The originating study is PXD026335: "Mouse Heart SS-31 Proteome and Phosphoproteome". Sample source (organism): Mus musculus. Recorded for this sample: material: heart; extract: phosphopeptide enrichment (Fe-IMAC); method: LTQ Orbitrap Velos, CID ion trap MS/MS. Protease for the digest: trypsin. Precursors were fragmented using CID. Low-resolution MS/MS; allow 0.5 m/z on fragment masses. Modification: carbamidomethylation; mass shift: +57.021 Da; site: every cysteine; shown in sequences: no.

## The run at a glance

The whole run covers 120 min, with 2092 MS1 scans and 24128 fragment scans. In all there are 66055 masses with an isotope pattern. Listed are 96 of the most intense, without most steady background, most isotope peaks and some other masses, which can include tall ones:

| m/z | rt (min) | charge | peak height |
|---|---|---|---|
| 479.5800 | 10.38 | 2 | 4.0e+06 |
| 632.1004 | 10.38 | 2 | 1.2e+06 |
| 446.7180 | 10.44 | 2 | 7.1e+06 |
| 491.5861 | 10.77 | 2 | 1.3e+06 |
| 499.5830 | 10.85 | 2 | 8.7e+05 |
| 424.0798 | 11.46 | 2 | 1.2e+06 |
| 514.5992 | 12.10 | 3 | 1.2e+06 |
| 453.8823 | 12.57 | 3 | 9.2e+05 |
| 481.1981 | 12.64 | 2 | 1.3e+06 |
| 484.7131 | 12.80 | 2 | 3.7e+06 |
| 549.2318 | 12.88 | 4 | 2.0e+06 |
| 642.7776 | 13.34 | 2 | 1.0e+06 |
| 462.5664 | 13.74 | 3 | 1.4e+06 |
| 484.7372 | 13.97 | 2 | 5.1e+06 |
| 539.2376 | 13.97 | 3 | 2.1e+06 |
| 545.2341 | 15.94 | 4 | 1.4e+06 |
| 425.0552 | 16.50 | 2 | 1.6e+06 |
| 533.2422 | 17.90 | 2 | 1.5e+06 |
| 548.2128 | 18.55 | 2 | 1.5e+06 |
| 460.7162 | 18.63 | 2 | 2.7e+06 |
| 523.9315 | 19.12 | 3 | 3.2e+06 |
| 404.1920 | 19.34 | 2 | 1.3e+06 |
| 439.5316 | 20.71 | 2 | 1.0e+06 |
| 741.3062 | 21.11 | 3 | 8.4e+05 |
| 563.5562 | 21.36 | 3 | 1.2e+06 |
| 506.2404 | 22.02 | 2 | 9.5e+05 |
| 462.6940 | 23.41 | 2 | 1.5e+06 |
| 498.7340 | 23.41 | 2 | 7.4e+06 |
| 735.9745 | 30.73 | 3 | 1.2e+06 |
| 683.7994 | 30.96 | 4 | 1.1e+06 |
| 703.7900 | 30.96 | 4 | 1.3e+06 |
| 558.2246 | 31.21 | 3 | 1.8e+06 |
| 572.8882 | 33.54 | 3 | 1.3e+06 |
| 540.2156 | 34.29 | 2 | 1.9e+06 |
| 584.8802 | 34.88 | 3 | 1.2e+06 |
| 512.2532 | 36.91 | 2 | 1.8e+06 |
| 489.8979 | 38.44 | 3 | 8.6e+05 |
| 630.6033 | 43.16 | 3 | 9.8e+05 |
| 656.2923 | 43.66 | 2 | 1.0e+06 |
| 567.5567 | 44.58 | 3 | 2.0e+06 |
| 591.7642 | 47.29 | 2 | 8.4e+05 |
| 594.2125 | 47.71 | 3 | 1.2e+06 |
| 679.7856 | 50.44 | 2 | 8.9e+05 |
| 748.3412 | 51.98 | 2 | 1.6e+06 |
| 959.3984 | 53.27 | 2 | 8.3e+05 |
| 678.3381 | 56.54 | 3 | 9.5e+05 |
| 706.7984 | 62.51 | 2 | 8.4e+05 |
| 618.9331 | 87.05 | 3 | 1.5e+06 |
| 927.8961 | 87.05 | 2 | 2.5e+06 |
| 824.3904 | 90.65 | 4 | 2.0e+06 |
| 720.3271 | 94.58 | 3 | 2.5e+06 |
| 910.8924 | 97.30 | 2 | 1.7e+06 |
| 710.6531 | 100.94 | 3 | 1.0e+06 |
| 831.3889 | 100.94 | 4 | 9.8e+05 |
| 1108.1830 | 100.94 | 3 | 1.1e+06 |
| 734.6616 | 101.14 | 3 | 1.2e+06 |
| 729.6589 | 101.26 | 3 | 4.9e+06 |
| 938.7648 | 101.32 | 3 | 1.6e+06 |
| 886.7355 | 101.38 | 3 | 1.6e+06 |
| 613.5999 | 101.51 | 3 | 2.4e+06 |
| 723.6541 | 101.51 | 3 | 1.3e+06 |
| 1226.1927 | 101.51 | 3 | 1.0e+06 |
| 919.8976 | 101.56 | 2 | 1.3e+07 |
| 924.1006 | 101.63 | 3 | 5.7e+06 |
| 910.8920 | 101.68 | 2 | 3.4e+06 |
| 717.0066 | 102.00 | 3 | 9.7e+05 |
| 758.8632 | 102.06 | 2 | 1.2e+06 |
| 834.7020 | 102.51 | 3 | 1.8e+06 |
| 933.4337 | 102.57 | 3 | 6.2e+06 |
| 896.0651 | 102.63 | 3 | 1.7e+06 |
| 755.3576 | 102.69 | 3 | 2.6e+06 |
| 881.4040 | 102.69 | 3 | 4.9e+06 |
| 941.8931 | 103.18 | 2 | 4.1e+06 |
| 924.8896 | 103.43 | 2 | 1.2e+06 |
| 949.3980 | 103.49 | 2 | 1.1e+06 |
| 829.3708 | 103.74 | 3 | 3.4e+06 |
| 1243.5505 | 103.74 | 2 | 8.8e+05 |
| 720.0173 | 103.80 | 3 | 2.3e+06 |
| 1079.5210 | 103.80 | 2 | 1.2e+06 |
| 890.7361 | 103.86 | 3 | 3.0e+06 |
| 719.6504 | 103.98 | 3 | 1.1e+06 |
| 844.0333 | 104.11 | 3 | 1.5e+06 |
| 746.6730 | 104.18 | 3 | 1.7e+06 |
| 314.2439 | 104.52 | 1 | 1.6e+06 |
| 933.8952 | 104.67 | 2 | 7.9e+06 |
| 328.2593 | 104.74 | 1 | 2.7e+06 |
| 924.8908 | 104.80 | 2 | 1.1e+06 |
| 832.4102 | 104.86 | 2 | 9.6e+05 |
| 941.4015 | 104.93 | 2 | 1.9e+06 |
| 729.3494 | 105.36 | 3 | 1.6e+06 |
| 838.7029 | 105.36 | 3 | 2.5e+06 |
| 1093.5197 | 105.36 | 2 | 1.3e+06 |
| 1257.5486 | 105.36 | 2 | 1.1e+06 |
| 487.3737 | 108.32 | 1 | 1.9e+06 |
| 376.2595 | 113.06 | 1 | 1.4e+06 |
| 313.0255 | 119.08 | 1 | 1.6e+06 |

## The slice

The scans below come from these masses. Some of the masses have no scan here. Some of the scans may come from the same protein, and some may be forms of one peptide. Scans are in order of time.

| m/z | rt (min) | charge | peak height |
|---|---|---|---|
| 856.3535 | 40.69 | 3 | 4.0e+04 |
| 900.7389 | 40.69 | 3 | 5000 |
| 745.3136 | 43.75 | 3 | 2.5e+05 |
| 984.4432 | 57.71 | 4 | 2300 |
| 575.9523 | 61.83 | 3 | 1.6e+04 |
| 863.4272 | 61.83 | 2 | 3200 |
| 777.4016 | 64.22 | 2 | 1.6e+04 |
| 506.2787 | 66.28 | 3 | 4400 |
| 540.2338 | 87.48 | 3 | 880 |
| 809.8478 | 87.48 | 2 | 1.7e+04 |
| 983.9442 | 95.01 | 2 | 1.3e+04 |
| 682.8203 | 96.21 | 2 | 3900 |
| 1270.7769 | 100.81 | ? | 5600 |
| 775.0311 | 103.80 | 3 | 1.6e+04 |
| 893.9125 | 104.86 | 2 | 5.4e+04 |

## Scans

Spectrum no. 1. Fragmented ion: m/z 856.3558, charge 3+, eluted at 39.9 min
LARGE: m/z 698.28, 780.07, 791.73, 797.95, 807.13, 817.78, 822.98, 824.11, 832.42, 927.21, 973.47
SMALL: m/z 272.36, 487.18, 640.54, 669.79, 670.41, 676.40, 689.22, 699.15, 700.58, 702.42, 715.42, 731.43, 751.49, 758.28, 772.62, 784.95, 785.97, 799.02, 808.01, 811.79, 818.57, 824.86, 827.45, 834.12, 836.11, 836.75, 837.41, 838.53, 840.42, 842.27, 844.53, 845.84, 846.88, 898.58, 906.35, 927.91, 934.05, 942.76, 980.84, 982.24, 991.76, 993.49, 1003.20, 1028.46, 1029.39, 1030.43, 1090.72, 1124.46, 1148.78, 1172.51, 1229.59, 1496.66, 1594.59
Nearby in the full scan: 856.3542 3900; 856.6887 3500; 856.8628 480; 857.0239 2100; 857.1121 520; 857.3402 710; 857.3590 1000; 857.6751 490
Peptide candidates:
1. VDGSNLEGGSQQGPS[Phospho]TPPNT[Phospho]PDPR (0.50)
2. VDGSNLEGGSQQGPST[Phospho]PPNT[Phospho]PDPR (0.35)
From: Myozenin-2 (Myoz2, Q9JJW5)
Fragment ions (top candidate):
| m/z | ion |
|---|---|
| 973.47 | y8 |
| 669.79 | y11(2+) |
| 698.28 | y12(2+) |
| 927.21 | y17(2+) |
| 991.76 | y18(2+) |
| 715.42 | b7 |
| 772.62 | b8 |
| 1172.51 | b12 |
| 1229.59 | b13 |
| 1594.59 | b16 |
| 689.22 | y12-H2O(2+) |
| 1496.66 | b16-H3PO4 |
| 837.41 | b17-H2O(2+) |
| 993.49 | b20-H3PO4(2+) |
| 272.36 | y2 or b3 |
| 817.78 | y14-H2O(2+) or y14-NH3(2+) |
| 898.58 | y16(2+) or b10-H2O |
| 1148.78 | y21(2+) or b22(2+) |
| 824.11 | parent-H3PO4(3+) |

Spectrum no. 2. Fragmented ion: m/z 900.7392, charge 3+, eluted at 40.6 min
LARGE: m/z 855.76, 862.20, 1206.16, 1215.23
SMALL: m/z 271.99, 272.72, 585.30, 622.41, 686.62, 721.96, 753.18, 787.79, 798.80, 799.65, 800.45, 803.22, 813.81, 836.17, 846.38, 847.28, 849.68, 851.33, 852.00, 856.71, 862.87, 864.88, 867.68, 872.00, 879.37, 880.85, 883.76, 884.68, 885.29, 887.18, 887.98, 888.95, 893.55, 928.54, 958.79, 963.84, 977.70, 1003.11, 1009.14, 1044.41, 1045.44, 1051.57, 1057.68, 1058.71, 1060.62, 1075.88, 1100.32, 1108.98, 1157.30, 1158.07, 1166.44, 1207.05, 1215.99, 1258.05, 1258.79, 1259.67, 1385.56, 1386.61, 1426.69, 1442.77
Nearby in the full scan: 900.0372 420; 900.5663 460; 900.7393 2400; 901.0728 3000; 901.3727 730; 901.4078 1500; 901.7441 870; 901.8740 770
Peptide candidates:
1. GRVDGSNLEGGSQQGPST[Phospho]PPNTPDPR (0.75)
2. GRVDGSNLEGGSQQGPS[Phospho]TPPNTPDPR (0.10)
From: Myozenin-2 (Myoz2, Q9JJW5), if the peptide is right
Fragment ions (top candidate):
| m/z | ion |
|---|---|
| 271.99 | y2 |
| 585.30 | y5 |
| 893.55 | y8 |
| 887.18 | y17(2+) |
| 928.54 | b9 |
| 1385.56 | b14 |
| 1442.77 | b15 |
| 721.96 | b15(2+) |
| 813.81 | b17(2+) |
| 1215.23 | b24(2+) |
| 1426.69 | y13-NH3 |
| 855.76 | b18-H3PO4(2+) |
| 1166.44 | b24-H3PO4(2+) |
| 1206.16 | b24-H2O(2+) |
| 1386.61 | b14 isotope |

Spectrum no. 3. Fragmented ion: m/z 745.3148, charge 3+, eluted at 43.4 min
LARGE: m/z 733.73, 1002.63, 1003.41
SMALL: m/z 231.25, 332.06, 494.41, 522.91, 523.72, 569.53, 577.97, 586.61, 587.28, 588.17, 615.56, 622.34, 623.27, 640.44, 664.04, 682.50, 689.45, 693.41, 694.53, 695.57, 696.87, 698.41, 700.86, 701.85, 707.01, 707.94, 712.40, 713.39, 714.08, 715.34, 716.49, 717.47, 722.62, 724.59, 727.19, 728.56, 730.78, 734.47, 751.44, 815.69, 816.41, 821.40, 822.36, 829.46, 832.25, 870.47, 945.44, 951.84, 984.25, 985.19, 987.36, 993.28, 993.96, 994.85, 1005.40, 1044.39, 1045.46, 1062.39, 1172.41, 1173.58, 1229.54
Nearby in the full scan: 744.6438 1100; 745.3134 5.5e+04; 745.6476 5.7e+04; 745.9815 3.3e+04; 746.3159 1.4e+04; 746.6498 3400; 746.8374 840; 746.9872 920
Peptide candidates:
1. VDGSNLEGGSQQGPST[Phospho]PPNTPD (0.80)
2. VDGSNLEGGSQQGPS[Phospho]TPPNTPD (0.05)
From: Myozenin-2 (Myoz2, Q9JJW5)
Fragment ions (top candidate):
| m/z | ion |
|---|---|
| 231.25 | y2 |
| 332.06 | y3 |
| 640.44 | y6 |
| 821.40 | y7 |
| 1005.40 | y9 |
| 1062.39 | y10 |
| 715.34 | b7 |
| 829.46 | b9 |
| 522.91 | b11(2+) |
| 1229.54 | b13 |
| 615.56 | b13(2+) |
| 664.04 | b14(2+) |
| 1002.63 | b20(2+) |
| 622.34 | y6-H2O |
| 586.61 | b12(2+) or b6 |
| 1172.41 | b12 or y11-H2O |
| 716.49 | b7 isotope |
| 822.36 | y7 isotope |

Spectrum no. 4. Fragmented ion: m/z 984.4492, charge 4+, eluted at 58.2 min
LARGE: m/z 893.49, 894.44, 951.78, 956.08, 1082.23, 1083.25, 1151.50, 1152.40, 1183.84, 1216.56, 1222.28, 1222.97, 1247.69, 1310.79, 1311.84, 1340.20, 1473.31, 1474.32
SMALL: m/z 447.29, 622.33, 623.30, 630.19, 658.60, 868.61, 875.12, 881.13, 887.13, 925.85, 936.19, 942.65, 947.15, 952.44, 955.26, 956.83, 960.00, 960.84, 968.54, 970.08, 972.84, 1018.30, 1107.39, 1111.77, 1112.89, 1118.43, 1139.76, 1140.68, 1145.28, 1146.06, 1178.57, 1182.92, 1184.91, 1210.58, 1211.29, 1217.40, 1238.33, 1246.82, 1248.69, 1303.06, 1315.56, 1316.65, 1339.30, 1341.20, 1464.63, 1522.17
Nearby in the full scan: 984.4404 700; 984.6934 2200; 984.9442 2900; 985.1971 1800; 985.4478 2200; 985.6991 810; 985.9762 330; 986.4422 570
Peptide candidates:
1. AQINHNIAMQNGRVDGSNLEGGSQQGPST[Phospho]PPNTPDPR (0.55)
2. AQINHNIAMQNGRVDGSNLEGGSQQGPS[Phospho]TPPNTPDPR (0.30)
From: Myozenin-2 (Myoz2, Q9JJW5)
Fragment ions (top candidate):
| m/z | ion |
|---|---|
| 893.49 | y8 |
| 447.29 | y8(2+) |
| 1315.56 | y12 |
| 951.78 | y18(2+) |
| 960.84 | b18(2+) |
| 1082.23 | b20(2+) |
| 1182.92 | b23(2+) |
| 1246.82 | b24(2+) |
| 1310.79 | b25(2+) |
| 1339.30 | b26(2+) |
| 1522.17 | b29(2+) |
| 1151.50 | b33(3+) |
| 1183.84 | b34(3+) |
| 1222.28 | b35(3+) |
| 960.00 | parent-H3PO4(4+) |
| 894.44 | y8 isotope |
| 1316.65 | y12 isotope |

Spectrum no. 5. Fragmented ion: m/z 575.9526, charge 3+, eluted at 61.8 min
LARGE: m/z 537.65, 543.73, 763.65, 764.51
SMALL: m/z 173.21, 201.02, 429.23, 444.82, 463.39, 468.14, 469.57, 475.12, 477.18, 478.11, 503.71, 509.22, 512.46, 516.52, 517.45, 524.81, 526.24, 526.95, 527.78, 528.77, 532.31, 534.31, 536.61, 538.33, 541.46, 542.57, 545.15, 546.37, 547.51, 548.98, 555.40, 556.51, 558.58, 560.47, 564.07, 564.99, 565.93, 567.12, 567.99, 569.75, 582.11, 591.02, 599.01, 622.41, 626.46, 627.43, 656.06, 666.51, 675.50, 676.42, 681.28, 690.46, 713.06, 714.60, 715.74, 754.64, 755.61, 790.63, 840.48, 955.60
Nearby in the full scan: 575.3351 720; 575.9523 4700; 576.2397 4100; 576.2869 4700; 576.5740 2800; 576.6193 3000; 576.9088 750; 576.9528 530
Peptide candidates:
1. TVTNNLKS[Phospho]LEAQAEK (0.95)
From: Tropomyosin alpha-1 chain (Tpm1, P58771)
Fragment ions:
| m/z | ion |
|---|---|
| 475.12 | y4 |
| 546.37 | y5 |
| 599.01 | y10(2+) |
| 656.06 | y11(2+) |
| 713.06 | y12(2+) |
| 763.65 | y13(2+) |
| 526.24 | b9(2+) |
| 690.46 | b12(2+) |
| 429.23 | y8-H3PO4(2+) |
| 714.60 | y13-H3PO4(2+) |
| 840.48 | b8-H3PO4 |
| 477.18 | b9-H3PO4(2+) |
| 173.21 | a2 |
| 543.73 | parent-H3PO4(3+) |
| 547.51 | y5 isotope |

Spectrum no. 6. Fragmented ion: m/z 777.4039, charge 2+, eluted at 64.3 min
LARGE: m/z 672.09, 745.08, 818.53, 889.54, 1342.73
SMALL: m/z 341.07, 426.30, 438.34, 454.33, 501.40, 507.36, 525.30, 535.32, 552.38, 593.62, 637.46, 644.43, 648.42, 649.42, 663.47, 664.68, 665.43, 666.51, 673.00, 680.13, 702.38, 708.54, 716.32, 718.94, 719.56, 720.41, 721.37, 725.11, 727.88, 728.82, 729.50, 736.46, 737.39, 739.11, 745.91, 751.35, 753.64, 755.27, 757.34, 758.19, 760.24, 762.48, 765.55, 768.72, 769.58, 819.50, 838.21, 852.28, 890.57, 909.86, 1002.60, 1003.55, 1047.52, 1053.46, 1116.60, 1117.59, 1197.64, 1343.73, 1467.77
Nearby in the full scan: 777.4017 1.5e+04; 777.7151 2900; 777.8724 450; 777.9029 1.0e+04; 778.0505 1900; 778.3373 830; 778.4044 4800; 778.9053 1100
Peptide candidates:
1. PNPENIAPGYSGPLK (0.99)
From: Myozenin-2 (Myoz2, Q9JJW5)
Fragment ions:
| m/z | ion |
|---|---|
| 501.40 | y5 |
| 818.53 | y8 |
| 889.54 | y9 |
| 1002.60 | y10 |
| 1116.60 | y11 |
| 1342.73 | y13 |
| 672.09 | y13(2+) |
| 438.34 | b4 |
| 552.38 | b5 |
| 665.43 | b6 |
| 736.46 | b7 |
| 1197.64 | b12 |
| 535.32 | b5-NH3 |
| 648.42 | b6-NH3 |
| 637.46 | a6 |
| 649.42 | b6-NH3 isotope |
| 666.51 | b6 isotope |
| 737.39 | b7 isotope |
| 819.50 | y8 isotope |
| 1003.55 | y10 isotope |
| 1117.59 | y11 isotope |
| 1343.73 | y13 isotope |

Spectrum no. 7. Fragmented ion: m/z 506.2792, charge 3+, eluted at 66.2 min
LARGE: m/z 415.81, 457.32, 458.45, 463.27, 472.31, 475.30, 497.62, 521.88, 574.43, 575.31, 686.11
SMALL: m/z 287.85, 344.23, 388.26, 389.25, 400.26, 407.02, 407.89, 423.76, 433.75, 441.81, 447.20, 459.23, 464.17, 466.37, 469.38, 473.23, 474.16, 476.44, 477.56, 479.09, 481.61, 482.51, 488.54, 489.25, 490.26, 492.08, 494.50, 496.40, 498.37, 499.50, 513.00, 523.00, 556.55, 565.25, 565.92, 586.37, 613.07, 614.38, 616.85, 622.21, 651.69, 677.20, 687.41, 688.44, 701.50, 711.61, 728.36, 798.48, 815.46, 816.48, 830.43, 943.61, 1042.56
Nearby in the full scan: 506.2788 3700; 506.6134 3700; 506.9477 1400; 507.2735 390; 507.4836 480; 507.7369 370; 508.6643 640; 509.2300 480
Peptide candidates:
1. SKQLEDELVSLQK (0.99)
From: Tropomyosin alpha-1 chain (Tpm1, P58771)
Fragment ions:
| m/z | ion |
|---|---|
| 388.26 | y3 |
| 475.30 | y4 |
| 574.43 | y5 |
| 287.85 | y5(2+) |
| 687.41 | y6 |
| 466.37 | y8(2+) |
| 457.32 | b4 |
| 586.37 | b5 |
| 701.50 | b6 |
| 830.43 | b7 |
| 415.81 | b7(2+) |
| 943.61 | b8 |
| 472.31 | b8(2+) |
| 1042.56 | b9 |
| 521.88 | b9(2+) |
| 565.25 | b10(2+) |
| 686.11 | b12(2+) |
| 798.48 | y7-H2O |
| 463.27 | b8-H2O(2+) |
| 344.23 | b3 or y6(2+) |
| 476.44 | y4 isotope |
| 575.31 | y5 isotope |
| 688.44 | y6 isotope |

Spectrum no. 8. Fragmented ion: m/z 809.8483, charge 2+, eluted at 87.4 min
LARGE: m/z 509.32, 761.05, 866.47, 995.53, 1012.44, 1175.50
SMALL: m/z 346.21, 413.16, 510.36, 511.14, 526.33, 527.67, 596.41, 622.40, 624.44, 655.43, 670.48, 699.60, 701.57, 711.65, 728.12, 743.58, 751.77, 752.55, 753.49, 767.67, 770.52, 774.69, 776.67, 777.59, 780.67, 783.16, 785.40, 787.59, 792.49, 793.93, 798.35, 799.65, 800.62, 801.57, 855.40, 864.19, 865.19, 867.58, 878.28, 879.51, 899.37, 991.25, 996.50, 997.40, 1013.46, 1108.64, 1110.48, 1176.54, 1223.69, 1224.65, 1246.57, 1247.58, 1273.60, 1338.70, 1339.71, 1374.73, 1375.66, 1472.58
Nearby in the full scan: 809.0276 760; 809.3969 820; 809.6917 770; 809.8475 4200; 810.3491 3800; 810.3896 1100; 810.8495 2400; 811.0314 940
Peptide candidates:
1. S[Phospho]IDDLEDELYAQK (0.99)
From: Tropomyosin alpha-1 chain (Tpm1, P58771)
Fragment ions:
| m/z | ion |
|---|---|
| 346.21 | y3 |
| 509.32 | y4 |
| 622.40 | y5 |
| 866.47 | y7 |
| 995.53 | y8 |
| 1108.64 | y9 |
| 1223.69 | y10 |
| 1338.70 | y11 |
| 511.14 | b4 |
| 997.40 | b8 |
| 1110.48 | b9 |
| 1273.60 | b10 |
| 1472.58 | b12 |
| 413.16 | b4-H3PO4 |
| 526.33 | b5-H3PO4 |
| 655.43 | b6-H3PO4 |
| 899.37 | b8-H3PO4 |
| 1012.44 | b9-H3PO4 |
| 1175.50 | b10-H3PO4 |
| 1246.57 | b11-H3PO4 |
| 1374.73 | b12-H3PO4 |
| 596.41 | a5 |
| 761.05 | parent-H3PO4(2+) |
| 510.36 | y4 isotope |
| 867.58 | y7 isotope |
| 996.50 | y8 isotope |
| 1013.46 | b9-H3PO4 isotope |
| 1176.54 | b10-H3PO4 isotope |
| 1224.65 | y10 isotope |
| 1247.58 | b11-H3PO4 isotope |
| 1339.71 | y11 isotope |
| 1375.66 | b12-H3PO4 isotope |

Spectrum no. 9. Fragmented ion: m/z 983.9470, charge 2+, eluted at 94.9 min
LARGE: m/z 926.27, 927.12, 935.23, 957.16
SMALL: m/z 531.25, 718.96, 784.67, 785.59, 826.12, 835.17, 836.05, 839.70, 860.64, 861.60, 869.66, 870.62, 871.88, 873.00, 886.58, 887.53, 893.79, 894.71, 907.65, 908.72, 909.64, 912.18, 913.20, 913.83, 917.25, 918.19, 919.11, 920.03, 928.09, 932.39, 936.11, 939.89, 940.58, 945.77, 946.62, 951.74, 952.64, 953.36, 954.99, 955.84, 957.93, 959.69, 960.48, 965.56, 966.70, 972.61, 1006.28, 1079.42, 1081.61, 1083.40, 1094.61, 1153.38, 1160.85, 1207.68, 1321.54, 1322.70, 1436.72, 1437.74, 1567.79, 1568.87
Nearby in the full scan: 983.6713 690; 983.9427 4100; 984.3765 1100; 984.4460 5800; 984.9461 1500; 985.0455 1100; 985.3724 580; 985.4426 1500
Peptide candidates:
1. KAISEELDHALNDMT[Phospho]SI (0.50)
2. KAISEELDHALNDMTS[Phospho]I (0.50)
From: Tropomyosin alpha-1 chain (Tpm1, P58771)
Fragment ions (top candidate):
| m/z | ion |
|---|---|
| 531.25 | y4 |
| 920.03 | y16(2+) |
| 886.58 | b8 |
| 1094.61 | b10 |
| 1207.68 | b11 |
| 1321.54 | b12 |
| 1436.72 | b13 |
| 926.27 | y8-H2O |
| 869.66 | b16-H3PO4(2+) |
| 784.67 | y13(2+) or b14(2+) |
| 935.23 | parent-H3PO4(2+) |
| 927.12 | y8-H2O isotope |
| 1437.74 | b13 isotope |

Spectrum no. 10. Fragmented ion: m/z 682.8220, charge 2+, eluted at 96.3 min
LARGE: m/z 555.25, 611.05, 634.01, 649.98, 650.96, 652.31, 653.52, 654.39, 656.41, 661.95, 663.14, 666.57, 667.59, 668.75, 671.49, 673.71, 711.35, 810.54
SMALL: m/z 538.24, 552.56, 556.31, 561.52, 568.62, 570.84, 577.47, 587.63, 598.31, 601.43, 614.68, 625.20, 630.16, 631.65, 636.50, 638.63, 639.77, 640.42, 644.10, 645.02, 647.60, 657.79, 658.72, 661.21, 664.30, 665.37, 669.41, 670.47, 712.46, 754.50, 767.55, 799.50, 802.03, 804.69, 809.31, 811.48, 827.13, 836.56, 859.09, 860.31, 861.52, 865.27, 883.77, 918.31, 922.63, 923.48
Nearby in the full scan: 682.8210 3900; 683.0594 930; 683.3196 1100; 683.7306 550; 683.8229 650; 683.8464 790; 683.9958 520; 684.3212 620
Peptide candidates: no peptide assigned

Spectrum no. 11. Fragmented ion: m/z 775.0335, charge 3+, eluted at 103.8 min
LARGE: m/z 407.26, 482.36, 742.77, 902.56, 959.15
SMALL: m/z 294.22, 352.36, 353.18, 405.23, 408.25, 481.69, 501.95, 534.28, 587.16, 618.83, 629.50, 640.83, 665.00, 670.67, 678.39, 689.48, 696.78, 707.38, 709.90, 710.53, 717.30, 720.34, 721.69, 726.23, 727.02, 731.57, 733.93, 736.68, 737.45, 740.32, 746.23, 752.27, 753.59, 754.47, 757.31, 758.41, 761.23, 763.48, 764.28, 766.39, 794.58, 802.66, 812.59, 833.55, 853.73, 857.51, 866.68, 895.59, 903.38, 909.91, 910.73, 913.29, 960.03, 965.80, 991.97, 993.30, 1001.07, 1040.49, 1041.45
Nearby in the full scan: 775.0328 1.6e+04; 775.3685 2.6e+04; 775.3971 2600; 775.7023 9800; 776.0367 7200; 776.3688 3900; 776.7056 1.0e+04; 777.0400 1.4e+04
Peptide candidates:
1. S[Phospho]PWEQAIGSDPELLEALYPK (0.50)
2. SPWEQAIGS[Phospho]DPELLEALYPK (0.35)
From: Myozenin-2 (Myoz2, Q9JJW5)
Fragment ions (top candidate):
| m/z | ion |
|---|---|
| 407.26 | y3 |
| 720.34 | y6 |
| 833.55 | y7 |
| 746.23 | b13(2+) |
| 802.66 | b14(2+) |
| 902.56 | b16(2+) |
| 959.15 | b17(2+) |
| 353.18 | b3-H3PO4 |
| 482.36 | b4-H3PO4 |
| 761.23 | b6-H2O |
| 853.73 | b16-H3PO4(2+) |
| 991.97 | b18-H3PO4(2+) |
| 1040.49 | b18(2+) or b19-H3PO4(2+) |
| 742.77 | parent-H3PO4(3+) |
| 408.25 | y3 isotope |

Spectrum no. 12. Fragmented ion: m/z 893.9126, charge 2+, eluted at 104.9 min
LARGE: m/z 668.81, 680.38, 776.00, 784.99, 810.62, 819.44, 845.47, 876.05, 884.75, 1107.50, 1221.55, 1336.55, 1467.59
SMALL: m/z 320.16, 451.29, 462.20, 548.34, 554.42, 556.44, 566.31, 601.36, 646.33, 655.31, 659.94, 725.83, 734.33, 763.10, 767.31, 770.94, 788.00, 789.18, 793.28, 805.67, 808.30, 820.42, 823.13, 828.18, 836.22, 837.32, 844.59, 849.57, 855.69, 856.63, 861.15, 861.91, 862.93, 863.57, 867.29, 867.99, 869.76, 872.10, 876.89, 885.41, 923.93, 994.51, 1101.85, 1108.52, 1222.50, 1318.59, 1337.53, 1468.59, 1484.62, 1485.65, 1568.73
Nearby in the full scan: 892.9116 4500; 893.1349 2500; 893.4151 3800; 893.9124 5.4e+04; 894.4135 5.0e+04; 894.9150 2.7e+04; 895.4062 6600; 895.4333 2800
Peptide candidates:
1. [Formyl]-AISEELDHALNDMTSI (0.85)
From: Tropomyosin alpha-1 chain (Tpm1, P58771)
Fragment ions:
| m/z | ion |
|---|---|
| 320.16 | y3 |
| 451.29 | y4 |
| 566.31 | y5 |
| 680.38 | y6 |
| 793.28 | y7 |
| 788.00 | y14(2+) |
| 844.59 | y15(2+) |
| 462.20 | b8(2+) |
| 994.51 | b9 |
| 1107.50 | b10 |
| 1221.55 | b11 |
| 1336.55 | b12 |
| 668.81 | b12(2+) |
| 1467.59 | b13 |
| 734.33 | b13(2+) |
| 1568.73 | b14 |
| 784.99 | b14(2+) |
| 548.34 | y5-H2O |
| 1318.59 | b12-H2O |
| 776.00 | b14-H2O(2+) |
| 819.44 | b15-H2O(2+) |
| 884.75 | parent-H2O(2+) |
| 1108.52 | b10 isotope |
| 1222.50 | b11 isotope |
| 1337.53 | b12 isotope |
| 1468.59 | b13 isotope |

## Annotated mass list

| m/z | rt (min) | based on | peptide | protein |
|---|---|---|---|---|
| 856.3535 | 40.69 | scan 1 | VDGSNLEGGSQQGPS[Phospho]TPPNT[Phospho]PDPR (site uncertain) | Myoz2 |
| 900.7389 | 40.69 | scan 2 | GRVDGSNLEGGSQQGPST[Phospho]PPNTPDPR (uncertain) | Myoz2, if the peptide is right |
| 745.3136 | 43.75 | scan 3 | VDGSNLEGGSQQGPST[Phospho]PPNTPD (site uncertain) | Myoz2 |
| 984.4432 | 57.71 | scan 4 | AQINHNIAMQNGRVDGSNLEGGSQQGPST[Phospho]PPNTPDPR (site uncertain) | Myoz2 |
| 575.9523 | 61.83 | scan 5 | TVTNNLKS[Phospho]LEAQAEK | Tpm1 |
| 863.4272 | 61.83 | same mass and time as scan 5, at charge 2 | TVTNNLKS[Phospho]LEAQAEK | Tpm1 |
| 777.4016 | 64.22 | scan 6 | PNPENIAPGYSGPLK | Myoz2 |
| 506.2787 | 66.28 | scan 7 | SKQLEDELVSLQK | Tpm1 |
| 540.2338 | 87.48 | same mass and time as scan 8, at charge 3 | S[Phospho]IDDLEDELYAQK | Tpm1 |
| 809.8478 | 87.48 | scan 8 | S[Phospho]IDDLEDELYAQK | Tpm1 |
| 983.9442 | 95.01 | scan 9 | KAISEELDHALNDMT[Phospho]SI (site uncertain) | Tpm1 |
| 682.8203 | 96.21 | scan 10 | unknown | - |
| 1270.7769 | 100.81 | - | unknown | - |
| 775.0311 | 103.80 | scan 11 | S[Phospho]PWEQAIGSDPELLEALYPK (site uncertain) | Myoz2 |
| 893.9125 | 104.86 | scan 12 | [Formyl]-AISEELDHALNDMTSI | Tpm1 |

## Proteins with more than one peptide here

- Scans 1, 3, 4, 6 and 11: 5 peptides of Myozenin-2 (Myoz2, Q9JJW5). These scans cover residues 79-115, 118-132 and 150-169 of its 264 residues. Scan 2 may belong here too.
- Scans 5, 7, 8, 9 and 12: 5 peptides of Tropomyosin alpha-1 chain (Tpm1, P58771). These scans cover residues 36-48, 199-213, 252-264 and 268-284 of its 284 residues.